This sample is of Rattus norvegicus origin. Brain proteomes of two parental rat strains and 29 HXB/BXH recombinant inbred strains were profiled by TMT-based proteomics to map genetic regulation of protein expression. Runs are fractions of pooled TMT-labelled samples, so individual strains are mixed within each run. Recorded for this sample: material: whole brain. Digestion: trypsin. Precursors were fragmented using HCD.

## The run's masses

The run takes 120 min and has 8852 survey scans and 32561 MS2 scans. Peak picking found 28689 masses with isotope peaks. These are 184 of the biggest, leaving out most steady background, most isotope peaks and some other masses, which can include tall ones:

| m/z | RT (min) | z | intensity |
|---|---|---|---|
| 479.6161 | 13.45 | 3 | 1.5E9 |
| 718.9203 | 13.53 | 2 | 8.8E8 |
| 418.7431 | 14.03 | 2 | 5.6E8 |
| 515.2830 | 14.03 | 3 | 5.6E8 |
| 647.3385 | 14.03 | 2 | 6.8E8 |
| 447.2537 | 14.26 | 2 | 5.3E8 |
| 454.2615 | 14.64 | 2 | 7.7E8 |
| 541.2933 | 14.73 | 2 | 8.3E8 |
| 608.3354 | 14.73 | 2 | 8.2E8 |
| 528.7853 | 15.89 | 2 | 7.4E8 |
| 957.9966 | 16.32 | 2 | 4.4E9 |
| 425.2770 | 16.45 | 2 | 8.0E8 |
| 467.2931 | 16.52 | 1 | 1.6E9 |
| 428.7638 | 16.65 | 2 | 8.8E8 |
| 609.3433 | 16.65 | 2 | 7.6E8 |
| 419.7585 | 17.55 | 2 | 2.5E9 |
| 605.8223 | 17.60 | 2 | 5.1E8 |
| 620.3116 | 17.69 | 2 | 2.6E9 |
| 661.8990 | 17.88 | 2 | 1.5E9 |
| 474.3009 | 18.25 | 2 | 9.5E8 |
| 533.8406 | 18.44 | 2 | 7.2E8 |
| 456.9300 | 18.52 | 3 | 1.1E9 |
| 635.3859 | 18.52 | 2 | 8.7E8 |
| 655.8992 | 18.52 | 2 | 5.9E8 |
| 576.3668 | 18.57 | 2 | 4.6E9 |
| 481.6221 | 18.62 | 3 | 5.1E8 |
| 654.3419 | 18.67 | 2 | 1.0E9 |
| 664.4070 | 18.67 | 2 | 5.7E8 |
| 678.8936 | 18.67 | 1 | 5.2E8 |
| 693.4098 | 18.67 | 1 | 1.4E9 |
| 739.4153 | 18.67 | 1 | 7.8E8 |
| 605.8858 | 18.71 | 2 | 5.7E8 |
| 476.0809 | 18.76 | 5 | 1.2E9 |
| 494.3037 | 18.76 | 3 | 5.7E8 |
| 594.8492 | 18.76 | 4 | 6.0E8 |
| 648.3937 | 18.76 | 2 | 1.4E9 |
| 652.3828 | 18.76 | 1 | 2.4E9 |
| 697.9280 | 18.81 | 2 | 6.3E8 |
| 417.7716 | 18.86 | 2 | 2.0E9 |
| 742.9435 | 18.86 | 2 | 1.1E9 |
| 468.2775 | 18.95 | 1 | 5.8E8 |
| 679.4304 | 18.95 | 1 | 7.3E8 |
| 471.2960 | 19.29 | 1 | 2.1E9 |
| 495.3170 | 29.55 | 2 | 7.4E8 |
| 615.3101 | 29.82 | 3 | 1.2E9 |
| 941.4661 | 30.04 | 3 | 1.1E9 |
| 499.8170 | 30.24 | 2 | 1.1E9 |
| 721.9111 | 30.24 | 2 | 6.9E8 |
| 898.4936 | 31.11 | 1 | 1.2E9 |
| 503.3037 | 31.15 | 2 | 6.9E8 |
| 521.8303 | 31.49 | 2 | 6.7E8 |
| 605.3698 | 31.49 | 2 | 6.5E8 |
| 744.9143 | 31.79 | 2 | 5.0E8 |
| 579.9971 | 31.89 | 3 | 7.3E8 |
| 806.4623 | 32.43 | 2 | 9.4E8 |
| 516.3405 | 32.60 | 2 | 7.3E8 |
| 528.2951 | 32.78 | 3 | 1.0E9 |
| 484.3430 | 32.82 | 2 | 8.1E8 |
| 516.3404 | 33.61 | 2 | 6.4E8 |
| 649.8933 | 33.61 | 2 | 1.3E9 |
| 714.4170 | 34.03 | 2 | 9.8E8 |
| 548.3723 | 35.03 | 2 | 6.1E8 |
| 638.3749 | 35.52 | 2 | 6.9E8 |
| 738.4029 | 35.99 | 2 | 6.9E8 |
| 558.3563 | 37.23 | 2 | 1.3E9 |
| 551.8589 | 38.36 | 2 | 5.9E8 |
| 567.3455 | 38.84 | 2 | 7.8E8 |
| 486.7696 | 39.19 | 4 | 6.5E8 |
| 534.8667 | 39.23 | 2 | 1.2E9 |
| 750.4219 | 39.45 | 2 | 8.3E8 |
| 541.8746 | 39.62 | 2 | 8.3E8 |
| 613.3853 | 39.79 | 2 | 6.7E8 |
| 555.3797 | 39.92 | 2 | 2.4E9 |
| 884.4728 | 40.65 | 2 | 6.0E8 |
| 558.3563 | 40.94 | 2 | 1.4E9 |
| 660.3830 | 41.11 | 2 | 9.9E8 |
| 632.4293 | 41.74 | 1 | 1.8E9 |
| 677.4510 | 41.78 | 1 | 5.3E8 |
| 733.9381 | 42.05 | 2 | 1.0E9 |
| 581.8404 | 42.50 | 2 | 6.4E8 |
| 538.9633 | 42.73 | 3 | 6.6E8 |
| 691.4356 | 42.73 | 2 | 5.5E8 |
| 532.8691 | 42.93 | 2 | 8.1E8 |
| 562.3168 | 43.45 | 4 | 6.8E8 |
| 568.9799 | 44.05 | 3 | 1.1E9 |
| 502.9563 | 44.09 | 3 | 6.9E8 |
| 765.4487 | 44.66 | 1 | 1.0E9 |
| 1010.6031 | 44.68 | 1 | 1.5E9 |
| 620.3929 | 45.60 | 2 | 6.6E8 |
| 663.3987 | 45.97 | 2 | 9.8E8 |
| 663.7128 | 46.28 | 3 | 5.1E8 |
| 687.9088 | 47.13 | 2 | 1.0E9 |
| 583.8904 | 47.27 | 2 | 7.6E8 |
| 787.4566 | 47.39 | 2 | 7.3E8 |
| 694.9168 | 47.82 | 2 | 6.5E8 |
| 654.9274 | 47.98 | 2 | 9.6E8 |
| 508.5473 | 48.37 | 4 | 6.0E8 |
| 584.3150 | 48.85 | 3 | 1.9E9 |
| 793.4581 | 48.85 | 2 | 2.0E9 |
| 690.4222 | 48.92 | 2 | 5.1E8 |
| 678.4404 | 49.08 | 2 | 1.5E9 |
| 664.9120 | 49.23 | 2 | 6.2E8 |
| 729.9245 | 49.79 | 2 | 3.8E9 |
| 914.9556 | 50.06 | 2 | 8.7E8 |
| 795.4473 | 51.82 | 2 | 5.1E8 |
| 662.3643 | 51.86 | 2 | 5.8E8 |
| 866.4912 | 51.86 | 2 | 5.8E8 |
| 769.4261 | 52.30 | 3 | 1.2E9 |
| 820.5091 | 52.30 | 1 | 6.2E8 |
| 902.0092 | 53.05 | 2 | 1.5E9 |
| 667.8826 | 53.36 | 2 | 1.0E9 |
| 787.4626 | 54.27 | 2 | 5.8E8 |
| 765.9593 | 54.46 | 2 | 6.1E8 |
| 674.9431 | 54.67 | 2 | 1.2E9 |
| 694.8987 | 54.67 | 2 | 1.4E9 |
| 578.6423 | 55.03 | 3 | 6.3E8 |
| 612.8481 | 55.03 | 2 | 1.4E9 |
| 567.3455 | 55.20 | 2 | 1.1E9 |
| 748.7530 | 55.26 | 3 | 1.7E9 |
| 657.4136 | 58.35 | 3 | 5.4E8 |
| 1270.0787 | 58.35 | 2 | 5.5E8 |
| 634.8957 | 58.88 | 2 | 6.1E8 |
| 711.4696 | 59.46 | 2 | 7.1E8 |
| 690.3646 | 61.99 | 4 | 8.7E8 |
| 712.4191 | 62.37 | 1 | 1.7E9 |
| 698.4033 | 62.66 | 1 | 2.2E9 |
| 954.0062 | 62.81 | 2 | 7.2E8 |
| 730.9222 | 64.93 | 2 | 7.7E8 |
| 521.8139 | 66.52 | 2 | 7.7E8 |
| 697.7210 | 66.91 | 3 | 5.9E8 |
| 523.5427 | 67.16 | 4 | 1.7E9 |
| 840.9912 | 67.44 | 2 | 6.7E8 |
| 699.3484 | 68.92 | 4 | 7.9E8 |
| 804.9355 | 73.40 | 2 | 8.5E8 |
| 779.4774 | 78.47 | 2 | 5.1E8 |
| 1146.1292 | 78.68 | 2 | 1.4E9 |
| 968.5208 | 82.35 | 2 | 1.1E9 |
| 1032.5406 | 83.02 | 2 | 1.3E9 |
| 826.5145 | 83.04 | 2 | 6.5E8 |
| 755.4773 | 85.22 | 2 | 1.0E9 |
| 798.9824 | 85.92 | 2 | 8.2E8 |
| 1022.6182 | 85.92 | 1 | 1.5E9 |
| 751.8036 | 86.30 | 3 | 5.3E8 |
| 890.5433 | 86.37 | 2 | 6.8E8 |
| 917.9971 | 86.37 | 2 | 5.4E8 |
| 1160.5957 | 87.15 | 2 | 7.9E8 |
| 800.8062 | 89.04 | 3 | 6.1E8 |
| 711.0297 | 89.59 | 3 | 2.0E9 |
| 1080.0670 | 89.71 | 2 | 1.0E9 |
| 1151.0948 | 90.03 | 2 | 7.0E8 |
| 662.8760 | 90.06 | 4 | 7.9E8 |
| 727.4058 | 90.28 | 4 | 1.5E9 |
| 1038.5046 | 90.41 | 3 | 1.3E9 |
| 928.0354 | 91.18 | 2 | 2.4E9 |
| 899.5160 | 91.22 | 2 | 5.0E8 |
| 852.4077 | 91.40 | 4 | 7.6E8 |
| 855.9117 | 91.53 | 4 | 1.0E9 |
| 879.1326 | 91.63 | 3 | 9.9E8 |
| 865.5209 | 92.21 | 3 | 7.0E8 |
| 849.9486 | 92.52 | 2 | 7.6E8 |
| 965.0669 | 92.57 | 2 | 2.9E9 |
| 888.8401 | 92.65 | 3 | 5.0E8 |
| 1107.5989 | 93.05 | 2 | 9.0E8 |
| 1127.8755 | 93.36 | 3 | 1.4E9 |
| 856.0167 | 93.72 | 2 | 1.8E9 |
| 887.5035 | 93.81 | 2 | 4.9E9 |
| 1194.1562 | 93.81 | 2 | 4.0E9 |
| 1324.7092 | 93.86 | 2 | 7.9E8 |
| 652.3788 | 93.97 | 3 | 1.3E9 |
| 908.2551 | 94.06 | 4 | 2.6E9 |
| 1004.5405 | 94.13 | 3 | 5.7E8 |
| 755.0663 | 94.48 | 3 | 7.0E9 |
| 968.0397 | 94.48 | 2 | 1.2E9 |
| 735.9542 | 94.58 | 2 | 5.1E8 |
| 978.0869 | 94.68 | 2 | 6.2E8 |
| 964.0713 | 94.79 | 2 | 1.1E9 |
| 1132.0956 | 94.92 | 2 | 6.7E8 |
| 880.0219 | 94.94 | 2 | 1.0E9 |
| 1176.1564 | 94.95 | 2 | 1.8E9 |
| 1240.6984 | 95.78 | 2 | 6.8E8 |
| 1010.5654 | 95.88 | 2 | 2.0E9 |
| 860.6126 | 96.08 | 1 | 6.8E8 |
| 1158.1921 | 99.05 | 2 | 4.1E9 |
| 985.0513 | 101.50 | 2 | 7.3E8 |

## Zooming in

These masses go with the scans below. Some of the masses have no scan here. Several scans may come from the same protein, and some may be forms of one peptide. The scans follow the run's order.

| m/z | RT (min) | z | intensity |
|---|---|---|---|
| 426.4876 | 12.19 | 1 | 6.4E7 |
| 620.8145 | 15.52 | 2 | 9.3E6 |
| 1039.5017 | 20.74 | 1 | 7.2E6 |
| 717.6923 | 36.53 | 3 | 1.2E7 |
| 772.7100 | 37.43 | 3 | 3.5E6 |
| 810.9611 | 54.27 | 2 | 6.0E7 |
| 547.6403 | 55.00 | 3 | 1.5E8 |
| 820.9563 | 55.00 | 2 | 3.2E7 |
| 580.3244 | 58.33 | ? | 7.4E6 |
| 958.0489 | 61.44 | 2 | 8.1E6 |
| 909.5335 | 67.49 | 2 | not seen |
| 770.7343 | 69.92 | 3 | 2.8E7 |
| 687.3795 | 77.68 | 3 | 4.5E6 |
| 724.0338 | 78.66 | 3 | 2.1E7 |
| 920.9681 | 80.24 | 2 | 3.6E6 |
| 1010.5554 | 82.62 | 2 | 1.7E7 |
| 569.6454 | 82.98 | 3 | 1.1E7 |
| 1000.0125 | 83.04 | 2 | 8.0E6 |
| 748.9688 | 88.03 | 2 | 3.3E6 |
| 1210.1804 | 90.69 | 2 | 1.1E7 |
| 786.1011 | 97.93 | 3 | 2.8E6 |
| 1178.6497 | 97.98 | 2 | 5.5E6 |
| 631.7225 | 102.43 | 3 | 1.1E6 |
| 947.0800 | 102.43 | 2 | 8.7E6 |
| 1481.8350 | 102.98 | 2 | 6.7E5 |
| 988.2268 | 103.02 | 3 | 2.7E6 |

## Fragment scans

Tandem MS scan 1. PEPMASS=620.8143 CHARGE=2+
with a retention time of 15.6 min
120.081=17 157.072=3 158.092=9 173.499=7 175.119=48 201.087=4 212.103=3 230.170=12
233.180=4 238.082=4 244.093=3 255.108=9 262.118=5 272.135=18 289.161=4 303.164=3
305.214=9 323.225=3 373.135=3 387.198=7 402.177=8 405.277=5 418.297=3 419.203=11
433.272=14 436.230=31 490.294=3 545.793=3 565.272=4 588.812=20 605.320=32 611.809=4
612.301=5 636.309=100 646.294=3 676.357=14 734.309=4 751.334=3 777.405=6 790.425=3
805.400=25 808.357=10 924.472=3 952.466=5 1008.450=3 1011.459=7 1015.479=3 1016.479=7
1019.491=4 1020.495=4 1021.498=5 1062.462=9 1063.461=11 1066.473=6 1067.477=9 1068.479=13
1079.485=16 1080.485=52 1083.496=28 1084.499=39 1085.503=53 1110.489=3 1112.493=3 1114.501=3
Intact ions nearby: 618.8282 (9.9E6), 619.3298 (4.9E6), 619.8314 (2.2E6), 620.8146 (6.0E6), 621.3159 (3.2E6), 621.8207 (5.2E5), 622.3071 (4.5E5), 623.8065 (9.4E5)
Fragment assignments: 175.119 y1 +R, 289.161 y2 +N, 436.230 y3 +F, 565.272 y4 +E, 636.309 y5 +A, 751.334 y6 +D, 808.357 y7 +G, 433.272 b1 +(tmtpro)-Q, 490.294 b2 +G, 605.320 b3 +D, 676.357 b4 +A, 805.400 b5 +E, 952.466 b6 +F, 158.092 y1-NH3, 272.135 y2-NH3, 419.203 y3-NH3, 734.309 y6-NH3, 405.277 a1, 777.405 a5, 924.472 a6, 611.809 precursor-H2O 2+, 612.301 precursor-NH3 2+, 201.087 AE internal, 244.093 GDA internal, 262.118 FN internal, 373.135 GDAE internal, 120.081 immonium F, 305.214 intact tag
Suggested sequence: (tmtpro)-QGDAEFNR
Assignment confidence: 0.99
Protein: Alpha-actinin-4 (Actn4, Q9QXQ0)

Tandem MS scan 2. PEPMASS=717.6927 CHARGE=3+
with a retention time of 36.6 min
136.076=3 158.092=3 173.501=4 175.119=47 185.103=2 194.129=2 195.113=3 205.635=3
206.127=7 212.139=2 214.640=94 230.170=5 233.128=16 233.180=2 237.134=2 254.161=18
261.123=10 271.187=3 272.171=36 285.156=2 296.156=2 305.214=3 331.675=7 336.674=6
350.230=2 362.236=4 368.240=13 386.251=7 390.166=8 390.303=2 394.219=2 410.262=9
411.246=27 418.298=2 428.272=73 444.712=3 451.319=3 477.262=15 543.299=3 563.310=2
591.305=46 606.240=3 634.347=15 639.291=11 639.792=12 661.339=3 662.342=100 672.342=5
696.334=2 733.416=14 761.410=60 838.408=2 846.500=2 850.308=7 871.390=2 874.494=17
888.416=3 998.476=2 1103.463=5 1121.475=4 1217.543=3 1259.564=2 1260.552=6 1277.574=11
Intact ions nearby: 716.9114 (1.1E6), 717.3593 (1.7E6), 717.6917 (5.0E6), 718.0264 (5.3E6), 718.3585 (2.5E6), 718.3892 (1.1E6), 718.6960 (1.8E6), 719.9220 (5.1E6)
Fragment assignments: 175.119 y1 +R, 428.272 y3 +PR, 214.640 y3 2+, 543.299 y4 +D, 672.342 y5 +E, 336.674 y5 2+, 888.416 y7 +TD, 444.712 y7 2+, 1277.574 y10 +PYE, 639.291 y10 2+, 362.236 b1 +(tmtpro)-G, 477.262 b2 +D, 591.305 b3 +N, 662.342 b4 +A, 761.410 b5 +V, 874.494 b6 +I, 158.092 y1-NH3, 410.262 y3-H2O, 411.246 y3-NH3, 206.127 y3-NH3 2+, 871.390 y7-NH3, 1259.564 y10-H2O, 1260.552 y10-NH3, 563.310 a3, 634.347 a4, 733.416 a5, 846.500 a6, 233.128 PY-CO internal, 254.161 PR internal, 261.123 PY internal, 285.156 NAV internal, 390.166 PYE internal, 606.240 PYETD internal, 136.076 immonium Y, 305.214 intact tag, 639.792 y10 2+ iso1
Suggested sequence: (tmtpro)-GDNAVIPYETDEDPRR
Assignment confidence: 0.99
Protein: Rho GTPase-activating protein 35 (Arhgap35, P81128)

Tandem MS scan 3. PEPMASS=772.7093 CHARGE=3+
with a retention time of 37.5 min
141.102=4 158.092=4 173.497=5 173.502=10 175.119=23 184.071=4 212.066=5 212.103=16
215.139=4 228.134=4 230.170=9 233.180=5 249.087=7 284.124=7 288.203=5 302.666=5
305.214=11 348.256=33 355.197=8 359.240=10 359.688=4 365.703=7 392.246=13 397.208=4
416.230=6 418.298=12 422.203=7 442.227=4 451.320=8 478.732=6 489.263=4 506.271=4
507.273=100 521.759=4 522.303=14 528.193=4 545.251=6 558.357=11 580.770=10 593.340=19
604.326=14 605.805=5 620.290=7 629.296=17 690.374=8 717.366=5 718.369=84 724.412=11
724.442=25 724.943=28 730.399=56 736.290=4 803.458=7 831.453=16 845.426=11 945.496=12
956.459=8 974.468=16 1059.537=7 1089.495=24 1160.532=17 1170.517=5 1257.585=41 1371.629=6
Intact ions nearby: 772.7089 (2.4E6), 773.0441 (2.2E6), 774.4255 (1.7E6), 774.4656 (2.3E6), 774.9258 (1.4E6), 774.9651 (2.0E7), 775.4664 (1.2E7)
Fragment assignments: 175.119 y1 +R, 288.203 y2 +L, 359.240 y3 +A, 522.303 y4 +Y, 593.340 y5 +A, 730.399 y6 +H, 365.703 y6 2+, 845.426 y7 +D, 974.468 y8 +E, 1089.495 y9 +D, 545.251 y9 2+, 1160.532 y10 +A, 580.770 y10 2+, 1257.585 y11 +P, 629.296 y11 2+, 1371.629 y12 +N, 392.246 b1 +(tmtpro)-S, 507.273 b2 +D, 604.326 b3 +P, 718.369 b4 +N, 831.453 b5 +L, 945.496 b6 +N, 1059.537 b7 +N, 158.092 y1-NH3, 956.459 y8-H2O, 478.732 y8-H2O 2+, 620.290 y11-H2O 2+, 489.263 b2-H2O, 690.374 a4, 803.458 a5, 212.103 PN internal, 228.134 NL internal, 284.124 PAD internal, 528.193 PADED internal, 305.214 intact tag
Suggested sequence: (tmtpro)-SDPNLNNPADEDHAYALR
Assignment confidence: 0.99
Protein: Sine oculis-binding protein homolog (Sobp, A7XYI6)

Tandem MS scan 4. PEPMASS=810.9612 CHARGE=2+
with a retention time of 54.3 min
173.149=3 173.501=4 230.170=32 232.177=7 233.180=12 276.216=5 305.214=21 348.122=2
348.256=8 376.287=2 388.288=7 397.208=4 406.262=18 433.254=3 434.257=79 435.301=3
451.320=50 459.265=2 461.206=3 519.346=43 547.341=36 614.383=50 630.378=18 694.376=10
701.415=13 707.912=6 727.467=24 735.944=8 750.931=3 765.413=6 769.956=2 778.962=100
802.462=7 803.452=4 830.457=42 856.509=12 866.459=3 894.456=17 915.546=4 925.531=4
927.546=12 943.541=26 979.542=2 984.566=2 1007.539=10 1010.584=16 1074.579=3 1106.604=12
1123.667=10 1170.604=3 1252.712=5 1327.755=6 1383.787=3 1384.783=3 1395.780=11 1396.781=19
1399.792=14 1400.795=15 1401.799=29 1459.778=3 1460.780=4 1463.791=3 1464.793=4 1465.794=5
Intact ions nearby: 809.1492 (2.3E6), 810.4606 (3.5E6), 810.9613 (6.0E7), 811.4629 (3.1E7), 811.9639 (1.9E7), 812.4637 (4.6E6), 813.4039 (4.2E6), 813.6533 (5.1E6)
Fragment assignments: 451.320 y1 +K(tmtpro), 614.383 y2 +Y, 727.467 y3 +I, 856.509 y4 +E, 927.546 y5 +A, 1074.579 y6 +M(ox), 434.257 b1 +(tmtpro)-E, 547.341 b2 +I, 694.376 b3 +M(ox), 765.413 b4 +A, 894.456 b5 +E, 1007.539 b6 +I, 1170.604 b7 +Y, 1010.584 y6-CH4SO, 1123.667 y7-CH4SO, 630.378 b3-CH4SO, 701.415 b4-CH4SO, 830.457 b5-CH4SO, 943.541 b6-CH4SO, 1106.604 b7-CH4SO, 406.262 a1, 519.346 a2, 866.459 a5, 979.542 a6, 778.962 precursor-CH4SO 2+, 348.122 M(ox)AE internal, 461.206 IM(ox)AE internal, 305.214 intact tag
Suggested sequence: (tmtpro)-EIM(ox)AEIYK(tmtpro)
Assignment confidence: 0.99
Protein: Cathepsin B (Ctsb, P00787)

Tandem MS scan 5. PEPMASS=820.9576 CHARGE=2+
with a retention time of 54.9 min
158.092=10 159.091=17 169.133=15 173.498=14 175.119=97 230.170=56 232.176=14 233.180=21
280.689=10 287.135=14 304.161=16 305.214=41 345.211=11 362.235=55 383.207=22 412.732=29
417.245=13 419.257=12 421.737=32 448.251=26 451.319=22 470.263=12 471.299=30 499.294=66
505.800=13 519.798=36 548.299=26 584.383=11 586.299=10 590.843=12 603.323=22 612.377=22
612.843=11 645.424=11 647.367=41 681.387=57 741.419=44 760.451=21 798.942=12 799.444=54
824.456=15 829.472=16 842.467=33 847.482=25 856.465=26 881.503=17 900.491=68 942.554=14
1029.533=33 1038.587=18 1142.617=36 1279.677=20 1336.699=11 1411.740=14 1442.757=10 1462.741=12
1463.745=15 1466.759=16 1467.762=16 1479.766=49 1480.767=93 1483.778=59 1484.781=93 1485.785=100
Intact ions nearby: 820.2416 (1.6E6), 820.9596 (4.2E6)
Fragment assignments: 175.119 y1 +R, 304.161 y2 +E, 417.245 y3 +I, 603.323 y4 +W, 799.444 y6 +PV, 900.491 y7 +T, 1029.533 y8 +E, 1142.617 y9 +L, 1279.677 y10 +H, 362.235 b1 +(tmtpro)-G, 499.294 b2 +H, 612.377 b3 +L, 741.419 b4 +E, 842.467 b5 +T, 421.737 b5 2+, 470.263 b6 2+ +P, 1038.587 b7 +V, 519.798 b7 2+, 612.843 b8 2+ +W, 158.092 y1-NH3, 287.135 y2-NH3, 586.299 y4-NH3, 824.456 b5-H2O, 412.732 b5-H2O 2+, 471.299 a2, 584.383 a3, 383.207 PVW internal, 159.091 immonium W, 305.214 intact tag
Suggested sequence: (tmtpro)-GHLETPVWIER
Assignment confidence: 0.99
Protein: Glucosidase II alpha subunit (Ganab, D3ZAN3)

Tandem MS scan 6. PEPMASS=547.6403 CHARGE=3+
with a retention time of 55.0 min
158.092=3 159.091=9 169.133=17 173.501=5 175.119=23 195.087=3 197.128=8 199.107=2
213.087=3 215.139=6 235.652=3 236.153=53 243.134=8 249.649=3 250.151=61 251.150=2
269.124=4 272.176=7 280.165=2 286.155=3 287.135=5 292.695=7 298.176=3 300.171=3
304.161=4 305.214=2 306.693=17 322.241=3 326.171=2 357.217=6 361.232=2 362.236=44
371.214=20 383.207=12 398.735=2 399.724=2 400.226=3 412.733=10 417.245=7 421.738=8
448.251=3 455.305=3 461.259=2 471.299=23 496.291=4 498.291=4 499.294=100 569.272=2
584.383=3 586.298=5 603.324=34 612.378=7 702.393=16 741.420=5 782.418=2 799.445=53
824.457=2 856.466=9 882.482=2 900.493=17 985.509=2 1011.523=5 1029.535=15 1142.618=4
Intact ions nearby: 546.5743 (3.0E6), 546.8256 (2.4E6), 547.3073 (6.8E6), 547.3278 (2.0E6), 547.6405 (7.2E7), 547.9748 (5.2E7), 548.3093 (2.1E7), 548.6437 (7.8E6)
The same neutral mass as scan 5, at another charge and at about the same time. The peaks in common include scan 5's y1, y2, y3, y4, y6, y7, y8 and y9.
Fragment assignments: 175.119 y1 +R, 304.161 y2 +E, 417.245 y3 +I, 603.324 y4 +W, 702.393 y5 +V, 799.445 y6 +P, 400.226 y6 2+, 900.493 y7 +T, 1029.535 y8 +E, 1142.618 y9 +L, 362.236 b1 +(tmtpro)-G, 499.294 b2 +H, 250.151 b2 2+, 612.378 b3 +L, 306.693 b3 2+, 741.420 b4 +E, 371.214 b4 2+, 421.738 b5 2+ +T, 158.092 y1-NH3, 287.135 y2-NH3, 586.298 y4-NH3, 782.418 y6-NH3, 882.482 y7-H2O, 1011.523 y8-H2O, 824.457 b5-H2O, 412.733 b5-H2O 2+, 461.259 b6-H2O 2+, 471.299 a2, 584.383 a3, 169.133 PV-CO internal, 197.128 PV internal, 199.107 TP internal, 215.139 LE-CO internal, 243.134 LE internal, 251.150 HL internal, 272.176 WI-CO internal, 280.165 TPV-H2O internal, 286.155 VW internal, 298.176 TPV internal, 300.171 WI internal, 383.207 PVW internal, 496.291 PVWI internal, 159.091 immonium W, 305.214 intact tag
Suggested sequence: (tmtpro)-GHLETPVWIER
Assignment confidence: 0.99
Protein: Glucosidase II alpha subunit (Ganab, D3ZAN3)

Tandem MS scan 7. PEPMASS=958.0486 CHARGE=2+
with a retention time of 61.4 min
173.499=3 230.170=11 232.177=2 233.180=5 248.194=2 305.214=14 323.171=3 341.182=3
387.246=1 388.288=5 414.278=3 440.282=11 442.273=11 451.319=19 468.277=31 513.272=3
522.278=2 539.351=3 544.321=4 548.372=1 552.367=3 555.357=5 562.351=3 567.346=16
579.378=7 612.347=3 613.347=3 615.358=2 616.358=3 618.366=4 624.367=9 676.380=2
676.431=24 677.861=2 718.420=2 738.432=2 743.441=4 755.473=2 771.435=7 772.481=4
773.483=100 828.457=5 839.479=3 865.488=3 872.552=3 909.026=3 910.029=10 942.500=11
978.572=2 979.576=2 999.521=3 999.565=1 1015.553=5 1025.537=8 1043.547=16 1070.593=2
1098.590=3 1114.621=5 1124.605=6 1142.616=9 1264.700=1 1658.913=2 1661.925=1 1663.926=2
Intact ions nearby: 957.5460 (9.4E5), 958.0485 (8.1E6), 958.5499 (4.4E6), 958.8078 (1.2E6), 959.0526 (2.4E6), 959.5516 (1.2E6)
Fragment assignments: 451.319 y1 +K(tmtpro), 579.378 y2 +Q, 676.431 y3 +P, 773.483 y4 +P, 872.552 y5 +V, 544.321 y7 2+ +NT, 468.277 b1 +(tmtpro)-Y, 567.346 b2 +V, 624.367 b3 +G, 771.435 b4 +F, 828.457 b5 +G, 942.500 b6 +N, 1043.547 b7 +T, 1142.616 b8 +V, 562.351 y2-NH3, 755.473 y4-H2O, 1025.537 b7-H2O, 1124.605 b8-H2O, 440.282 a1, 539.351 a2, 743.441 a4, 1015.553 a7, 1114.621 a8, 323.171 PPQ internal, 305.214 intact tag
Suggested sequence: (tmtpro)-YVGFGNTVPPQK(tmtpro)
Assignment confidence: 0.99
Protein: ADP-ribosylation factor GTPase-activating protein 1 (Arfgap1, Q62848)

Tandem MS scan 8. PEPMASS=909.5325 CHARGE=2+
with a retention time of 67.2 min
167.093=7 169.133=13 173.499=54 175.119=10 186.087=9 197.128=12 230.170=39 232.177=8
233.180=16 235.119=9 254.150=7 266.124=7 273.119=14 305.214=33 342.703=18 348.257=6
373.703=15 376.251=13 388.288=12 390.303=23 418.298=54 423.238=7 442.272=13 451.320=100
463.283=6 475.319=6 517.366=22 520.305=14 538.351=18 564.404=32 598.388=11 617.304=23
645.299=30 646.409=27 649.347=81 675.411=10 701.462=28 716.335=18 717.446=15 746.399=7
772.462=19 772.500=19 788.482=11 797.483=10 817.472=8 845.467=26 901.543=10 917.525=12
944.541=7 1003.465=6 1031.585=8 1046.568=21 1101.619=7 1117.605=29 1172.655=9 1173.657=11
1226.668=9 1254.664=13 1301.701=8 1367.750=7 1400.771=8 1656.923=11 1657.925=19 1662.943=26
Fragment assignments: 451.320 y1 +K(tmtpro), 564.404 y2 +L, 701.462 y3 +H, 772.500 y4 +A, 901.543 y5 +E, 1101.619 y7 +AE, 1172.655 y8 +A, 1301.701 y9 +E, 1400.771 y10 +V, 418.298 b1 +(tmtpro)-L, 517.366 b2 +V, 646.409 b3 +E, 717.446 b4 +A, 788.482 b5 +A, 917.525 b6 +E, 1046.568 b7 +E, 1117.605 b8 +A, 1254.664 b9 +H, 1367.750 b10 +L, 442.272 y5-H2O 2+, 390.303 a1, 1226.668 a9, 305.214 intact tag, 1173.657 y8 iso1
Suggested sequence: (tmtpro)-LVEAAEEAHLK(tmtpro)
Assignment confidence: 0.99
Protein: Voltage-dependent calcium channel subunit alpha-2/delta-3 (Cacna2d3, Q8CFG5)

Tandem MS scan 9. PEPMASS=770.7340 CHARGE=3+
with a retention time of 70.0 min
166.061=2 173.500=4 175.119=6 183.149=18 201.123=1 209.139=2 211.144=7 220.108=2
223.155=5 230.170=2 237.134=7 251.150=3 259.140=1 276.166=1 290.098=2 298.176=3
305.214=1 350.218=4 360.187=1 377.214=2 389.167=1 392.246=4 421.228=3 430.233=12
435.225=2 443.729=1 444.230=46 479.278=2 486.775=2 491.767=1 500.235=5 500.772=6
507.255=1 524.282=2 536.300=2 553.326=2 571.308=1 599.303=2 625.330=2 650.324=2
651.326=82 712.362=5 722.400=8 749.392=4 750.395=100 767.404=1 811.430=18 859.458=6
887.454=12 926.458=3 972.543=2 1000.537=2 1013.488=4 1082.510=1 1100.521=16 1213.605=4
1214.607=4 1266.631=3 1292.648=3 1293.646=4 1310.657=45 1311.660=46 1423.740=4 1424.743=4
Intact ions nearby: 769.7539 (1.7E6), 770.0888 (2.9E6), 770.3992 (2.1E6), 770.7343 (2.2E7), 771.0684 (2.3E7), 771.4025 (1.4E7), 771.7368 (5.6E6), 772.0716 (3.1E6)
Fragment assignments: 175.119 y1 +R, 276.166 y2 +T, 377.214 y3 +T, 524.282 y4 +F, 625.330 y5 +T, 712.362 y6 +S, 811.430 y7 +V, 926.458 y8 +D, 1013.488 y9 +S, 1100.521 y10 +S, 1213.605 y11 +I, 1310.657 y12 +P, 1423.740 y13 +L, 392.246 b1 +(tmtpro)-S, 479.278 b2 +S, 536.300 b3 +G, 651.326 b4 +D, 750.395 b5 +V, 887.454 b6 +H, 444.230 b6 2+, 1000.537 b7 +L, 500.772 b7 2+, 259.140 y2-NH3, 360.187 y3-NH3, 1082.510 y10-H2O, 1292.648 y12-H2O, 435.225 b6-H2O 2+, 491.767 b7-H2O 2+, 722.400 a5, 859.458 a6, 972.543 a7, 183.149 LP-CO internal, 201.123 IS internal, 209.139 VH-CO internal, 211.144 LP internal, 223.155 HL-CO internal, 237.134 VH internal, 251.150 HL internal, 290.098 SSD internal, 298.176 PIS internal, 350.218 VHL internal, 389.167 SSDV internal, 500.235 PISSD internal, 599.303 PISSDV internal, 305.214 intact tag, 1214.607 y11 iso1, 1293.646 y12-H2O iso1, 1311.660 y12 iso1, 1424.743 y13 iso1
Suggested sequence: (tmtpro)-SSGDVHLPISSDVSTFTTR
Assignment confidence: 0.99
Protein: Phosphatidylinositol binding clathrin assembly protein (Picalm, A0A0G2JTT2)

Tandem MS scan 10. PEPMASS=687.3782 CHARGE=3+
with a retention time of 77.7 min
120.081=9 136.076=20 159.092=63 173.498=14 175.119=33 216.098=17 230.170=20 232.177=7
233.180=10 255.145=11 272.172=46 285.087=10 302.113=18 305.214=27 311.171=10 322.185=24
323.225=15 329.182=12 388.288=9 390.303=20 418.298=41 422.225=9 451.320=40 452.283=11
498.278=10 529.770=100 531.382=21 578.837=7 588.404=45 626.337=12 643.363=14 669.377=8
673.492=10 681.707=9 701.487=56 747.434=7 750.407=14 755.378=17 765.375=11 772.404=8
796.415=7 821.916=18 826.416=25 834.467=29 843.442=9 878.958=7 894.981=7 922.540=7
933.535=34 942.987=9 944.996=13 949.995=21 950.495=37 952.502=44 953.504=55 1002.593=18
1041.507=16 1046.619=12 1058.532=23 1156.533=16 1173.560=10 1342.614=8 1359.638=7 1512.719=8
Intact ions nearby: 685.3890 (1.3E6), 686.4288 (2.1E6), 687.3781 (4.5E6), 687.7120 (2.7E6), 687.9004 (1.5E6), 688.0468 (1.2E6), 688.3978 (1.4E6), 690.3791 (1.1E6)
Fragment assignments: 175.119 y1 +R, 272.172 y2 +P, 643.363 y5 +QSR, 322.185 y5 2+, 772.404 y6 +E, 843.442 y7 +A, 422.225 y7 2+, 1058.532 y9 +SQ, 529.770 y9 2+, 1173.560 y10 +D, 1359.638 y11 +W, 765.375 y13 2+ +GL, 821.916 y14 2+ +I, 418.298 b1 +(tmtpro)-L, 531.382 b2 +I, 588.404 b3 +G, 701.487 b4 +L, 1002.593 b6 +WD, 894.981 b13 2+, 255.145 y2-NH3, 498.278 y4-NH3, 626.337 y5-NH3, 755.378 y6-NH3, 826.416 y7-NH3, 1041.507 y9-NH3, 1156.533 y10-NH3, 1342.614 y11-NH3, 1512.719 y13-NH3, 390.303 a1, 673.492 a4, 681.707 precursor-NH3 3+, 216.098 SQ internal, 302.113 WD internal, 159.092 immonium W, 305.214 intact tag
Suggested sequence: (tmtpro)-LIGLWDSQAEQSRPR
Assignment confidence: 0.99
Protein: Polyamine oxidase (Paox, A0A8I6AEP5)

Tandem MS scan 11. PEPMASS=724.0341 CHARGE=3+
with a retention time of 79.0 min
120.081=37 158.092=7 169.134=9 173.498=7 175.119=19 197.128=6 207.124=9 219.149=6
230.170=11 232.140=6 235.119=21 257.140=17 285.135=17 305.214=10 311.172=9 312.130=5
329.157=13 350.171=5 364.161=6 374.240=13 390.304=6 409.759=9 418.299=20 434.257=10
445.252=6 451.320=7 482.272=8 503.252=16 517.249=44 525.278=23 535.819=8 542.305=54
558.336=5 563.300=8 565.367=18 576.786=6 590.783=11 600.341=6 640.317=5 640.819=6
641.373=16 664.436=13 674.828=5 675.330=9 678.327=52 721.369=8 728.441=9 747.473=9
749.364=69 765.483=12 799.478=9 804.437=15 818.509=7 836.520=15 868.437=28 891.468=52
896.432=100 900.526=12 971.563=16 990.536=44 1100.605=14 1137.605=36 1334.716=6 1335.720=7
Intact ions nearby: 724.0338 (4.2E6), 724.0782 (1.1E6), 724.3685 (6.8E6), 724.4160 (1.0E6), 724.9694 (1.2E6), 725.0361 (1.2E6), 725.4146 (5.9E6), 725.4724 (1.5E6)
Fragment assignments: 175.119 y1 +R, 232.140 y2 +G, 445.252 y4 +VN, 542.305 y5 +P, 641.373 y6 +V, 804.437 y7 +Y, 891.468 y8 +S, 990.536 y9 +V, 1137.605 y10 +F, 434.257 b1 +(tmtpro)-E, 563.300 b2 +E, 678.327 b3 +D, 749.364 b4 +A, 896.432 b5 +F, 517.249 b6 2+ +H, 590.783 b7 2+ +F, 640.317 b8 2+ +V, 158.092 y1-NH3, 329.157 y3-NH3, 525.278 y5-NH3, 674.828 b9-H2O 2+, 721.369 a4, 868.437 a5, 169.134 VP-CO internal, 197.128 VP internal, 257.140 FH-CO internal, 285.135 FH internal, 311.172 PVN internal, 350.171 VSY internal, 120.081 immonium F, 305.214 intact tag, 640.819 b8 2+ iso1
Suggested sequence: (tmtpro)-EEDAFHFVSYVPVNGR
Assignment confidence: 0.99
Protein: Ubiquitin carboxyl-terminal hydrolase (Uchl5, A0ABK0LGX9)

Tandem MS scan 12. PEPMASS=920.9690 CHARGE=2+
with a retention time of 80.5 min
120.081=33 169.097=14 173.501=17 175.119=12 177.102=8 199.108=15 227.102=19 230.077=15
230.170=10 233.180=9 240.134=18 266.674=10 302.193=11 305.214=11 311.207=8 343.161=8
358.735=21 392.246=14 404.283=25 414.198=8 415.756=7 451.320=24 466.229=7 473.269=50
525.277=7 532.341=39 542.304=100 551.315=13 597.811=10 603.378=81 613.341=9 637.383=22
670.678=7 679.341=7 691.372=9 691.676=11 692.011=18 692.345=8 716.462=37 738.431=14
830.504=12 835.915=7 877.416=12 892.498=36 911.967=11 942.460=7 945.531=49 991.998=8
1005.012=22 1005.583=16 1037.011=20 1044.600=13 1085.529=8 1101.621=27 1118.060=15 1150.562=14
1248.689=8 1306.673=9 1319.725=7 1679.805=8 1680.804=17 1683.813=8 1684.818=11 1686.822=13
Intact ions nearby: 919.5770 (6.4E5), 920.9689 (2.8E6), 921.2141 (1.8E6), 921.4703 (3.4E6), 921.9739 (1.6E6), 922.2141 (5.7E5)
Fragment assignments: 175.119 y1 +R, 691.372 y7, 392.246 b1 +(tmtpro)-S, 1150.562 b7, 466.229 y9-H2O 2+, 911.967 precursor-H2O 2+, 305.214 intact tag
Suggested sequence: (tmtpro)-SLC(cam)NLEESITSAGR
Assignment confidence: 0.90
Protein: Family with sequence similarity 98, member B (Fam98b, D4AE02)

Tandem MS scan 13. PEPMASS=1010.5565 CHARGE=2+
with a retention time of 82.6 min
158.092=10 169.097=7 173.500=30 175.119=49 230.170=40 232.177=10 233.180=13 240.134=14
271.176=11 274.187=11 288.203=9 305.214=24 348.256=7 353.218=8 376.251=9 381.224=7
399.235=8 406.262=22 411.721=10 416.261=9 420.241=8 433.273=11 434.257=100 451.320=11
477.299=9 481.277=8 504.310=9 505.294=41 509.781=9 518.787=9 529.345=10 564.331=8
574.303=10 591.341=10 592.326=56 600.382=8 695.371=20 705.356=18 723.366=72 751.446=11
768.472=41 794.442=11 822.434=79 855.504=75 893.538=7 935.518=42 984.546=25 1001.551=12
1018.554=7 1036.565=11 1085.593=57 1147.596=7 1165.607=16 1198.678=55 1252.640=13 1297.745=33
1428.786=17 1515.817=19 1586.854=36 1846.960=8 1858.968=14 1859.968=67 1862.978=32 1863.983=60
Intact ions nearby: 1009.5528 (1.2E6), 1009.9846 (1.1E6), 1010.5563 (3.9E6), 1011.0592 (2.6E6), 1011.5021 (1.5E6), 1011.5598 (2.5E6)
Fragment assignments: 175.119 y1 +R, 288.203 y2 +L, 416.261 y3 +Q, 529.345 y4 +L, 600.382 y5 +A, 768.472 y7 +PA, 855.504 y8 +S, 984.546 y9 +E, 1085.593 y10 +T, 1198.678 y11 +I, 1297.745 y12 +V, 1428.786 y13 +M, 1515.817 y14 +S, 1586.854 y15 +A, 434.257 b1 +(tmtpro)-E, 505.294 b2 +A, 592.326 b3 +S, 723.366 b4 +M, 822.434 b5 +V, 935.518 b6 +I, 1036.565 b7 +T, 1165.607 b8 +E, 1252.640 b9 +S, 158.092 y1-NH3, 271.176 y2-NH3, 399.235 y3-NH3, 751.446 y7-NH3, 705.356 b4-H2O, 1018.554 b7-H2O, 1147.596 b8-H2O, 406.262 a1, 477.299 a2, 564.331 a3, 695.371 a4, 794.442 a5, 1001.551 precursor-H2O 2+, 169.097 PA internal, 240.134 PAA internal, 353.218 PAAL internal, 481.277 PAALQ internal, 305.214 intact tag
Suggested sequence: (tmtpro)-EASMVITESPAALQLR
Assignment confidence: 0.99
Protein: RCG45489, isoform CRA_a (Stom, F7EZ18)

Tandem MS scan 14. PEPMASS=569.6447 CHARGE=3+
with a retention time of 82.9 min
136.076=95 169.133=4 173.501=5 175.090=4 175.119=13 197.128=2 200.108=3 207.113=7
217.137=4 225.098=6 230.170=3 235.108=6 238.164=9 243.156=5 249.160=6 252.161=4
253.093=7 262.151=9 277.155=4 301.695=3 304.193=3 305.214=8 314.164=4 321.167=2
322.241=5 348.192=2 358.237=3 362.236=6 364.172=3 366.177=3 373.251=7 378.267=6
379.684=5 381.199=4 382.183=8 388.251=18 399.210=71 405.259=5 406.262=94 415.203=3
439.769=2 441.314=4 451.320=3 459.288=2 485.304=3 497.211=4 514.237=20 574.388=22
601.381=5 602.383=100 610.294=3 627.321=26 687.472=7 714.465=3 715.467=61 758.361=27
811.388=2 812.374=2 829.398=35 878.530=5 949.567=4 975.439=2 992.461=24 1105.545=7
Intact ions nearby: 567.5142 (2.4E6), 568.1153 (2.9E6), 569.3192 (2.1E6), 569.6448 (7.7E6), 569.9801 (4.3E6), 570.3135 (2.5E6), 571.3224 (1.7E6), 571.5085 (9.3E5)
Fragment assignments: 175.119 y1 +R, 262.151 y2 +S, 399.210 y3 +H, 200.108 y3 2+, 514.237 y4 +D, 627.321 y5 +L, 314.164 y5 2+, 758.361 y6 +M, 379.684 y6 2+, 829.398 y7 +A, 415.203 y7 2+, 992.461 y8 +Y, 1105.545 y9 +L, 406.262 b1 +(tmtpro)-T, 602.383 b3 +PV, 715.467 b4 +L, 878.530 b5 +Y, 949.567 b6 +A, 381.199 y3-H2O, 382.183 y3-NH3, 497.211 y4-NH3, 610.294 y5-NH3, 811.388 y7-H2O, 812.374 y7-NH3, 975.439 y8-NH3, 485.304 b2-H2O, 378.267 a1, 574.388 a3, 687.472 a4, 169.133 PV-CO internal, 197.128 PV internal, 207.113 YA-CO internal, 225.098 HS internal, 235.108 YA internal, 249.160 LY-CO internal, 253.093 DH internal, 277.155 LY internal, 348.192 LYA internal, 366.177 LDH internal, 136.076 immonium Y, 305.214 intact tag
Suggested sequence: (tmtpro)-TPVLYAMLDHSR
Assignment confidence: 0.99
Protein: Myelin protein P0 (Mpz, P06907)

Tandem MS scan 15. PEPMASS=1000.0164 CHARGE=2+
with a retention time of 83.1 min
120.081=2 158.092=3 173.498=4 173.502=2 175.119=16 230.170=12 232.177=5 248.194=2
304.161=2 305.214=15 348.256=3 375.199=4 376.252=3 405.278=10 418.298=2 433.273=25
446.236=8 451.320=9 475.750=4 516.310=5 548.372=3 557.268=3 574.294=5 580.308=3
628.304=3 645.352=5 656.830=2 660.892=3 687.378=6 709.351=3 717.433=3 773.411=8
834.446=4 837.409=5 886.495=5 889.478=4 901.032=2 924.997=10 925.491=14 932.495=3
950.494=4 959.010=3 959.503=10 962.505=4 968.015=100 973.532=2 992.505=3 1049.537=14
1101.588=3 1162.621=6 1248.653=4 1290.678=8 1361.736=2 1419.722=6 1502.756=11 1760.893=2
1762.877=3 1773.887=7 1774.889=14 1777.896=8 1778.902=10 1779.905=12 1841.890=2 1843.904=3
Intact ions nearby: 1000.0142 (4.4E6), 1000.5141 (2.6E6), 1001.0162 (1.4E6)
Fragment assignments: 175.119 y1 +R, 304.161 y2 +E, 375.199 y3 +A, 446.236 y4 +A, 574.294 y5 +Q, 687.378 y6 +L, 834.446 y7 +F, 962.505 y8 +Q, 1049.537 y9 +S, 1162.621 y10 +I, 1290.678 y11 +Q, 1419.722 y12 +E, 433.273 b1 +(tmtpro)-Q, 580.308 b2 +M(ox), 709.351 b3 +E, 837.409 b4 +Q, 950.494 b5 +I, 158.092 y1-NH3, 557.268 y5-NH3, 1502.756 y13-CH4SO, 516.310 b2-CH4SO, 645.352 b3-CH4SO, 773.411 b4-CH4SO, 886.495 b5-CH4SO, 973.532 b6-CH4SO, 1101.588 b7-CH4SO, 1248.653 b8-CH4SO, 1361.736 b9-CH4SO, 405.278 a1, 968.015 precursor-CH4SO 2+, 120.081 immonium F, 305.214 intact tag
Suggested sequence: (tmtpro)-QM(ox)EQISQFLQAAER
Assignment confidence: 0.99
Protein: Transgelin-2 (Tagln2, Q5XFX0)

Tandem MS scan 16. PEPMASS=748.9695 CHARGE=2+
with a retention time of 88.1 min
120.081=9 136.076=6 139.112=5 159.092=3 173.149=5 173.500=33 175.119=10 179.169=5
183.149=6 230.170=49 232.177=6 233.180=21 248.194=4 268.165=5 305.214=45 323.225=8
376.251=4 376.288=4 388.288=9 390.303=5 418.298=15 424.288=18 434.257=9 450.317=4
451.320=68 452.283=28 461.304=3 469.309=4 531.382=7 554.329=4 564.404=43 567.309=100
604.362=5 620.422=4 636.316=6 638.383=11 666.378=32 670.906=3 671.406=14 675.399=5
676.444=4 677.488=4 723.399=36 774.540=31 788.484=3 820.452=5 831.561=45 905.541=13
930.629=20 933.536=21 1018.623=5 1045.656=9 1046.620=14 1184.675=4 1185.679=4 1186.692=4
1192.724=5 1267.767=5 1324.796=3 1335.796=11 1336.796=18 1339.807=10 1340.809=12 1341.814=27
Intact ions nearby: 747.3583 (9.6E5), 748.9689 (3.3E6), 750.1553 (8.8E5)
Fragment assignments: 451.320 y1 +K(tmtpro), 564.404 y2 +L, 677.488 y3 +I, 774.540 y4 +P, 831.561 y5 +G, 930.629 y6 +V, 1045.656 y7 +D, 452.283 b1 +(tmtpro)-F, 567.309 b2 +D, 666.378 b3 +V, 723.399 b4 +G, 820.452 b5 +P, 933.536 b6 +I, 1046.620 b7 +L, 424.288 a1, 638.383 a3, 905.541 a6, 1018.623 a7, 268.165 GPI internal, 120.081 immonium F, 305.214 intact tag
Suggested sequence: (tmtpro)-FDVGPILK(tmtpro)
Assignment confidence: 0.99
Protein: Methionyl-tRNA formyltransferase, mitochondrial (Mtfmt, Q5I0C5)

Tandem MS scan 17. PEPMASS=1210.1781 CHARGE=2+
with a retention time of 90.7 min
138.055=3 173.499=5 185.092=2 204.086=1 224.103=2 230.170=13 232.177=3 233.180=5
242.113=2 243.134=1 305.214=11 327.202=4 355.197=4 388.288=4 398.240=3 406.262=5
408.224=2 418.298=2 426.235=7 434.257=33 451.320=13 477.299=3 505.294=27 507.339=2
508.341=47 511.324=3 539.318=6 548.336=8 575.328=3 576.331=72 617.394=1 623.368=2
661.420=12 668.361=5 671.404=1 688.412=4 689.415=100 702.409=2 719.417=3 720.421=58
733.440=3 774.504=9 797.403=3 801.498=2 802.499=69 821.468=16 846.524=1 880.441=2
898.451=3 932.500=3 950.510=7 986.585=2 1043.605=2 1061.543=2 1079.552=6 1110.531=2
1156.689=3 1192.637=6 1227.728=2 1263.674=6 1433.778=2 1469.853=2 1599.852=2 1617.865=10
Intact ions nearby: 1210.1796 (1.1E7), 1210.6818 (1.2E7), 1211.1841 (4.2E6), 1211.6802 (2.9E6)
Fragment assignments: 451.320 y1 +K(tmtpro), 508.341 y2 +G, 623.368 y3 +D, 720.421 y4 +P, 821.468 y5 +T, 950.510 y6 +E, 1079.552 y7 +E, 1192.637 y8 +L, 1263.674 y9 +A, 1433.778 y11 +GL, 1617.865 y13 +PS, 434.257 b1 +(tmtpro)-E, 505.294 b2 +A, 576.331 b3 +A, 689.415 b4 +L, 802.499 b5 +L, 986.585 b7 +PS, 1043.605 b8 +G, 1156.689 b9 +L, 1227.728 b10 +A, 1469.853 b12 +LE, 702.409 y4-H2O, 932.500 y6-H2O, 1061.543 y7-H2O, 1599.852 y13-H2O, 671.404 b4-H2O, 406.262 a1, 477.299 a2, 548.336 a3, 661.420 a4, 774.504 a5, 185.092 PS internal, 224.103 PSG-H2O internal, 242.113 PSG internal, 243.134 LE internal, 355.197 LPSG internal, 426.235 PSGLA internal, 539.318 PSGLAL internal, 305.214 intact tag
Suggested sequence: (tmtpro)-EAALLPSGLALEETPDGK(tmtpro)
Assignment confidence: 0.99
Protein: MAM domain-containing glycosylphosphatidylinositol anchor protein 1 (Mdga1, P85171)

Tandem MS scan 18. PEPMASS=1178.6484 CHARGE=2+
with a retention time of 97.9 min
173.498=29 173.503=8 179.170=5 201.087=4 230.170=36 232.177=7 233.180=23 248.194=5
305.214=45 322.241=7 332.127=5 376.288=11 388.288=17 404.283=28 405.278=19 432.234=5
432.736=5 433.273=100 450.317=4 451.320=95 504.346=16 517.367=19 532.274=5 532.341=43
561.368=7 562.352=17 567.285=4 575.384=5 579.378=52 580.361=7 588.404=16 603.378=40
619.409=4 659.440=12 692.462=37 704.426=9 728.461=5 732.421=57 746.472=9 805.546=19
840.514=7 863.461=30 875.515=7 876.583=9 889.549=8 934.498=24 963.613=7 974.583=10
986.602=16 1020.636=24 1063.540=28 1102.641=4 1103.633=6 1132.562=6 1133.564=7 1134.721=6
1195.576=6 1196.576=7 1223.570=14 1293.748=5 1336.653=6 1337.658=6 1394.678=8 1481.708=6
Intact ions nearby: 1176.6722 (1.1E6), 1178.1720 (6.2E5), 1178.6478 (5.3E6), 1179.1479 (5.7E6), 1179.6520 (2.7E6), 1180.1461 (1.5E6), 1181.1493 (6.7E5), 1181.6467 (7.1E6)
Fragment assignments: 451.320 y1 +K(tmtpro), 579.378 y2 +Q, 692.462 y3 +I, 805.546 y4 +L, 876.583 y5 +A, 963.613 y6 +S, 1020.636 y7 +G, 1293.748 y9 +C(cam)I, 433.273 b1 +(tmtpro)-Q, 532.341 b2 +V, 603.378 b3 +A, 732.421 b4 +E, 863.461 b5 +M, 934.498 b6 +A, 1063.540 b7 +E, 1223.570 b8 +C(cam), 1336.653 b9 +I, 561.368 y2-H2O, 562.352 y2-NH3, 405.278 a1, 504.346 a2, 575.384 a3, 704.426 a4, 1195.576 a8, 201.087 AE internal, 332.127 AEM internal, 305.214 intact tag, 1196.576 a8 iso1, 1337.658 b9 iso1
Suggested sequence: (tmtpro)-QVAEMAEC(cam)IGSALIQK(tmtpro)
Assignment confidence: 0.99
Protein: Long-chain-fatty-acid--CoA ligase 1 (Acsl1, P18163)

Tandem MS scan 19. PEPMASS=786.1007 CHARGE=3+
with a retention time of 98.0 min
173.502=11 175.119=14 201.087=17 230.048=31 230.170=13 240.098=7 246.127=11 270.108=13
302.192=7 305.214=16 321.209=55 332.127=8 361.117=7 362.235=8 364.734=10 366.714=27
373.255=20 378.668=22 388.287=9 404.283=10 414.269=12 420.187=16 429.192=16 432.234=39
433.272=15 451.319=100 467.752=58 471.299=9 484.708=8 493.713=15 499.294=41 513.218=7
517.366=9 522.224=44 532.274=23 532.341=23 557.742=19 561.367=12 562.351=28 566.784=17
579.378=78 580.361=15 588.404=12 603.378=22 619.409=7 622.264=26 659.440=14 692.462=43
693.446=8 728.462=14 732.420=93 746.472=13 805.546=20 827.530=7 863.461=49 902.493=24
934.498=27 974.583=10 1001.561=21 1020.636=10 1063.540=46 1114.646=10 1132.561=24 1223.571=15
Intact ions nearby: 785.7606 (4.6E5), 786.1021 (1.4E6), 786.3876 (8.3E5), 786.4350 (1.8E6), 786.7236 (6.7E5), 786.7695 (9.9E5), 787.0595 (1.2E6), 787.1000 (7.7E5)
Same neutral mass as scan 18, in a different charge state and at about the same time. Shared peaks include that scan's b6, b7, b8, y1, y2, y3, y4 and y7.
Fragment assignments: 451.319 y1 +K(tmtpro), 579.378 y2 +Q, 692.462 y3 +I, 805.546 y4 +L, 1020.636 y7 +GSA, 433.272 b1 +(tmtpro)-Q, 532.341 b2 +V, 603.378 b3 +A, 732.420 b4 +E, 863.461 b5 +M, 934.498 b6 +A, 1063.540 b7 +E, 1223.571 b8 +C(cam), 561.367 y2-H2O, 562.351 y2-NH3, 332.127 AEM internal, 361.117 AEC(cam) internal, 305.214 intact tag
Suggested sequence: (tmtpro)-QVAEMAEC(cam)IGSALIQK(tmtpro)
Assignment confidence: 0.99
Protein: Long-chain-fatty-acid--CoA ligase 1 (Acsl1, P18163)

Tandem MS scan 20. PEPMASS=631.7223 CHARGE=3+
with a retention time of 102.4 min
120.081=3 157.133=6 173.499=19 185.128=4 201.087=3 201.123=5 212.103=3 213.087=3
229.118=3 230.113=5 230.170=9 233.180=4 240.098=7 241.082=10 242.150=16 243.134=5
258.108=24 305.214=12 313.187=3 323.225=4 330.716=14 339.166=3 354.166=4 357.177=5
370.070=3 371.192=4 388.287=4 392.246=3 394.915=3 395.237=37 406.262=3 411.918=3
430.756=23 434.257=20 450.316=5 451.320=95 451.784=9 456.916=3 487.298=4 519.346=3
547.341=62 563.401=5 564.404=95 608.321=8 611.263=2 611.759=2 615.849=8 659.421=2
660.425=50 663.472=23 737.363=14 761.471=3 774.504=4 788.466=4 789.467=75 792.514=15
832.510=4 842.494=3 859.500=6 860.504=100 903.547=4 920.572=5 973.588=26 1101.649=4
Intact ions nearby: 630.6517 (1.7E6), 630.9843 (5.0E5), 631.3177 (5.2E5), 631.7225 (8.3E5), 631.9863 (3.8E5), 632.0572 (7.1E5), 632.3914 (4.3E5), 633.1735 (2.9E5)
Fragment assignments: 451.320 y1 +K(tmtpro), 564.404 y2 +L, 663.472 y3 +V, 792.514 y4 +E, 920.572 y5 +Q, 411.918 y8 3+ +EAL, 434.257 b1 +(tmtpro)-E, 547.341 b2 +L, 660.425 b3 +I, 789.467 b4 +E, 860.504 b5 +A, 973.588 b6 +L, 1101.649 b7 +Q, 774.504 y4-H2O, 903.547 y5-NH3, 451.784 y5-H2O 2+, 842.494 b5-H2O, 406.262 a1, 519.346 a2, 761.471 a4, 832.510 a5, 157.133 AL-CO internal, 185.128 AL internal, 201.087 EA internal, 201.123 EV-CO internal, 229.118 EV internal, 230.113 QE-CO internal, 240.098 QE-H2O internal, 242.150 LQ internal, 243.134 IE internal, 258.108 QE internal, 313.187 ALQ internal, 339.166 QEV-H2O internal, 357.177 QEV internal, 371.192 LQE internal, 305.214 intact tag
Suggested sequence: (tmtpro)-ELIEALQEVLK(tmtpro)
Assignment confidence: 0.99
Protein: Isoform Short of Cocaine- and amphetamine-regulated transcript protein (Cartpt, P49192-2)

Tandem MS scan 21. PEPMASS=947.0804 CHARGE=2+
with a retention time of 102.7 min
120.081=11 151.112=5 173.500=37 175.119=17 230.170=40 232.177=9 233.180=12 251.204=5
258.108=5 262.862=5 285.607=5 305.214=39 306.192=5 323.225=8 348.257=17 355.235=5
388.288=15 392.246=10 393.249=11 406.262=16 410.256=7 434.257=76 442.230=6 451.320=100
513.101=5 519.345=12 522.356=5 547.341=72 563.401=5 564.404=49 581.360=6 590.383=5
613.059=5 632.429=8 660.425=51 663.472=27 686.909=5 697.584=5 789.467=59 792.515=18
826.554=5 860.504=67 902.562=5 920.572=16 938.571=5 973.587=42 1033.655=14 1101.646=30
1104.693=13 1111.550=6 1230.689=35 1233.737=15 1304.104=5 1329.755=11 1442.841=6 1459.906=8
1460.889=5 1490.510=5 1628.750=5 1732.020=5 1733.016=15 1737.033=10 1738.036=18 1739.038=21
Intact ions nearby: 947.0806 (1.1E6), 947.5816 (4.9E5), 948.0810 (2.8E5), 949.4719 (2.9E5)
The same neutral mass as scan 20, at another charge and at about the same time. Shared peaks include that scan's b5, b6, b7, y1, y2, y3, y4 and y5.
Fragment assignments: 451.320 y1 +K(tmtpro), 564.404 y2 +L, 663.472 y3 +V, 792.515 y4 +E, 920.572 y5 +Q, 1033.655 y6 +L, 1104.693 y7 +A, 1233.737 y8 +E, 1459.906 y10 +LI, 434.257 b1 +(tmtpro)-E, 547.341 b2 +L, 660.425 b3 +I, 789.467 b4 +E, 860.504 b5 +A, 973.587 b6 +L, 1101.646 b7 +Q, 1230.689 b8 +E, 1329.755 b9 +V, 1442.841 b10 +L, 902.562 y5-H2O, 406.262 a1, 519.345 a2, 632.429 a3, 938.571 precursor-NH3 2+, 258.108 QE internal, 442.230 EALQ internal, 305.214 intact tag
Suggested sequence: (tmtpro)-ELIEALQEVLK(tmtpro)
Assignment confidence: 0.99
Protein: Isoform Short of Cocaine- and amphetamine-regulated transcript protein (Cartpt, P49192-2)

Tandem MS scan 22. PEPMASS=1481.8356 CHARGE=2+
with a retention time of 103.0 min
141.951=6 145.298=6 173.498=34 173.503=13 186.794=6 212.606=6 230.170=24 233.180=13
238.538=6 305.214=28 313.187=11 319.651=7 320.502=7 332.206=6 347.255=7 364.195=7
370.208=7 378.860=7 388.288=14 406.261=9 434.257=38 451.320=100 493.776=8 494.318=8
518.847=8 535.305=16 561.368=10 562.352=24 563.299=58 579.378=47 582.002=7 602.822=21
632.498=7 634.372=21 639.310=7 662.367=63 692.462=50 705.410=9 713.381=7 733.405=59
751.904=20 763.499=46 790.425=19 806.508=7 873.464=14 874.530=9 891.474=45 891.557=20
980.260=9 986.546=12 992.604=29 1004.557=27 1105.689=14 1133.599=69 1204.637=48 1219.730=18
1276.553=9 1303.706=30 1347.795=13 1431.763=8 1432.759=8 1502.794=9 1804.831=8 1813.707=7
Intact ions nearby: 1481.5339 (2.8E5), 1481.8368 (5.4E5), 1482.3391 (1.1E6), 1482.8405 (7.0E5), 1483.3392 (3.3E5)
Fragment assignments: 451.320 y1 +K(tmtpro), 579.378 y2 +Q, 692.462 y3 +L, 763.499 y4 +A, 891.557 y5 +Q, 992.604 y6 +T, 1105.689 y7 +I, 1219.730 y8 +N, 1347.795 y9 +Q, 434.257 b1 +(tmtpro)-E, 563.299 b2 +E, 662.367 b3 +V, 733.405 b4 +A, 790.425 b5 +G, 891.474 b6 +T, 1004.557 b7 +L, 1133.599 b8 +E, 1204.637 b9 +A, 1303.706 b10 +V, 1431.763 b11 +Q, 1502.794 b12 +A, 561.368 y2-H2O, 562.352 y2-NH3, 874.530 y5-NH3, 873.464 b6-H2O, 986.546 b7-H2O, 406.261 a1, 535.305 a2, 634.372 a3, 705.410 a4, 313.187 QAI internal, 370.208 AVQA internal, 305.214 intact tag, 1432.759 b11 iso1
Suggested sequence: (tmtpro)-EEVAGTLEAVQAIQNITQALQK(tmtpro)
Assignment confidence: 0.99
Protein: F-BAR domain only protein 2 (Fcho2, D3ZYR1)

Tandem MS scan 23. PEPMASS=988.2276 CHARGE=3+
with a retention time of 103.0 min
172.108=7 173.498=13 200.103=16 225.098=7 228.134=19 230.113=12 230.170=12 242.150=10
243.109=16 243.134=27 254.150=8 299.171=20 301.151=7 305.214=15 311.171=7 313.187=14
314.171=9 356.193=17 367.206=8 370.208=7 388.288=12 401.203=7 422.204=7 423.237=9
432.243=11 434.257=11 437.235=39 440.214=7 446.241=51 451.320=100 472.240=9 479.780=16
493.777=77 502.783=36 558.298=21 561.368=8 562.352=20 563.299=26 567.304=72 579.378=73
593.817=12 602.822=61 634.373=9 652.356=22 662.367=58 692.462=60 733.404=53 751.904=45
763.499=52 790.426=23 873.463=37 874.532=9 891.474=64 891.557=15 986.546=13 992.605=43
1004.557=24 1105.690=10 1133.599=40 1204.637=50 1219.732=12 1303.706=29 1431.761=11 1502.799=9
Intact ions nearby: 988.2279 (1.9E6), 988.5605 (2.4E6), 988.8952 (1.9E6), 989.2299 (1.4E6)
Same neutral mass as scan 22, in a different charge state and at about the same time. The peaks in common include that scan's y1, y2, y3, y4, y5, y6, y7 and y8.
Fragment assignments: 451.320 y1 +K(tmtpro), 579.378 y2 +Q, 692.462 y3 +L, 763.499 y4 +A, 891.557 y5 +Q, 992.605 y6 +T, 1105.690 y7 +I, 1219.732 y8 +N, 434.257 b1 +(tmtpro)-E, 563.299 b2 +E, 662.367 b3 +V, 733.404 b4 +A, 790.426 b5 +G, 891.474 b6 +T, 1004.557 b7 +L, 1133.599 b8 +E, 1204.637 b9 +A, 1303.706 b10 +V, 1431.761 b11 +Q, 1502.799 b12 +A, 561.368 y2-H2O, 562.352 y2-NH3, 874.532 y5-NH3, 873.463 b6-H2O, 986.546 b7-H2O, 634.373 a3, 172.108 QA-CO internal, 200.103 QA internal, 228.134 VQ internal, 230.113 TQ internal, 242.150 IQ internal, 243.109 QN internal, 243.134 LE internal, 299.171 AVQ internal, 301.151 TQA internal, 313.187 QAI internal, 314.171 LEA internal, 356.193 IQN internal, 370.208 AVQA internal, 401.203 GTLE internal, 305.214 intact tag
Suggested sequence: (tmtpro)-EEVAGTLEAVQAIQNITQALQK(tmtpro)
Assignment confidence: 0.99
Protein: F-BAR domain only protein 2 (Fcho2, D3ZYR1)

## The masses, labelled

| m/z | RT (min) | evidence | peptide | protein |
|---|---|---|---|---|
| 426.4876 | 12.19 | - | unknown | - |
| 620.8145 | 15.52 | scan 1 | (tmtpro)-QGDAEFNR | Actn4 |
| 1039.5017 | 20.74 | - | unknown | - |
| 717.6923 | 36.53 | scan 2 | (tmtpro)-GDNAVIPYETDEDPRR | Arhgap35 |
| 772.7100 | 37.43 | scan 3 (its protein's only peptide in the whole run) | (tmtpro)-SDPNLNNPADEDHAYALR | Sobp (rests on one peptide) |
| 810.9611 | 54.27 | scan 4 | (tmtpro)-EIM(ox)AEIYK(tmtpro) | Ctsb |
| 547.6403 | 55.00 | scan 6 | (tmtpro)-GHLETPVWIER | Ganab |
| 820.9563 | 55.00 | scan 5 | (tmtpro)-GHLETPVWIER | Ganab |
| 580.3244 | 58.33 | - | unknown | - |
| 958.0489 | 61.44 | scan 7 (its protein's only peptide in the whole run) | (tmtpro)-YVGFGNTVPPQK(tmtpro) | Arfgap1 (rests on one peptide) |
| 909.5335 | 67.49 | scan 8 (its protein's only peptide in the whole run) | (tmtpro)-LVEAAEEAHLK(tmtpro) | Cacna2d3 (rests on one peptide) |
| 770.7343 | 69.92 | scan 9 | (tmtpro)-SSGDVHLPISSDVSTFTTR | Picalm |
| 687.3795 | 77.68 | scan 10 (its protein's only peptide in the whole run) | (tmtpro)-LIGLWDSQAEQSRPR | Paox (rests on one peptide) |
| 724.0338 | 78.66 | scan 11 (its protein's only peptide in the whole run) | (tmtpro)-EEDAFHFVSYVPVNGR | Uchl5 (rests on one peptide) |
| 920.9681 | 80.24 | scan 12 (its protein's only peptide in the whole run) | (tmtpro)-SLC(cam)NLEESITSAGR | Fam98b (rests on one peptide) |
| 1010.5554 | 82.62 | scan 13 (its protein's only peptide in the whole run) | (tmtpro)-EASMVITESPAALQLR | Stom (rests on one peptide) |
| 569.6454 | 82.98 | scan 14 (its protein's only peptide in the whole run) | (tmtpro)-TPVLYAMLDHSR | Mpz (rests on one peptide) |
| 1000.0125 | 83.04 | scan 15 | (tmtpro)-QM(ox)EQISQFLQAAER | Tagln2 |
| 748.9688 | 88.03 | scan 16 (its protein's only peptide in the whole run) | (tmtpro)-FDVGPILK(tmtpro) | Mtfmt (rests on one peptide) |
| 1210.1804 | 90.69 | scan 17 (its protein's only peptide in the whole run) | (tmtpro)-EAALLPSGLALEETPDGK(tmtpro) | Mdga1 (rests on one peptide) |
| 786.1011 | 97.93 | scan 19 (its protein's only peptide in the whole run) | (tmtpro)-QVAEMAEC(cam)IGSALIQK(tmtpro) | Acsl1 (rests on one peptide) |
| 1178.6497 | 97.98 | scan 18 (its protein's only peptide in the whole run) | (tmtpro)-QVAEMAEC(cam)IGSALIQK(tmtpro) | Acsl1 (rests on one peptide) |
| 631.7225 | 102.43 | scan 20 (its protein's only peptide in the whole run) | (tmtpro)-ELIEALQEVLK(tmtpro) | Cartpt (rests on one peptide) |
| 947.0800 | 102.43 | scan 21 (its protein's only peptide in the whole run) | (tmtpro)-ELIEALQEVLK(tmtpro) | Cartpt (rests on one peptide) |
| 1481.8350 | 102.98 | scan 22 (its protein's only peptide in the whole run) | (tmtpro)-EEVAGTLEAVQAIQNITQALQK(tmtpro) | Fcho2 (rests on one peptide) |
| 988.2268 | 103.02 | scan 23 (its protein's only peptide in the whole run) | (tmtpro)-EEVAGTLEAVQAIQNITQALQK(tmtpro) | Fcho2 (rests on one peptide) |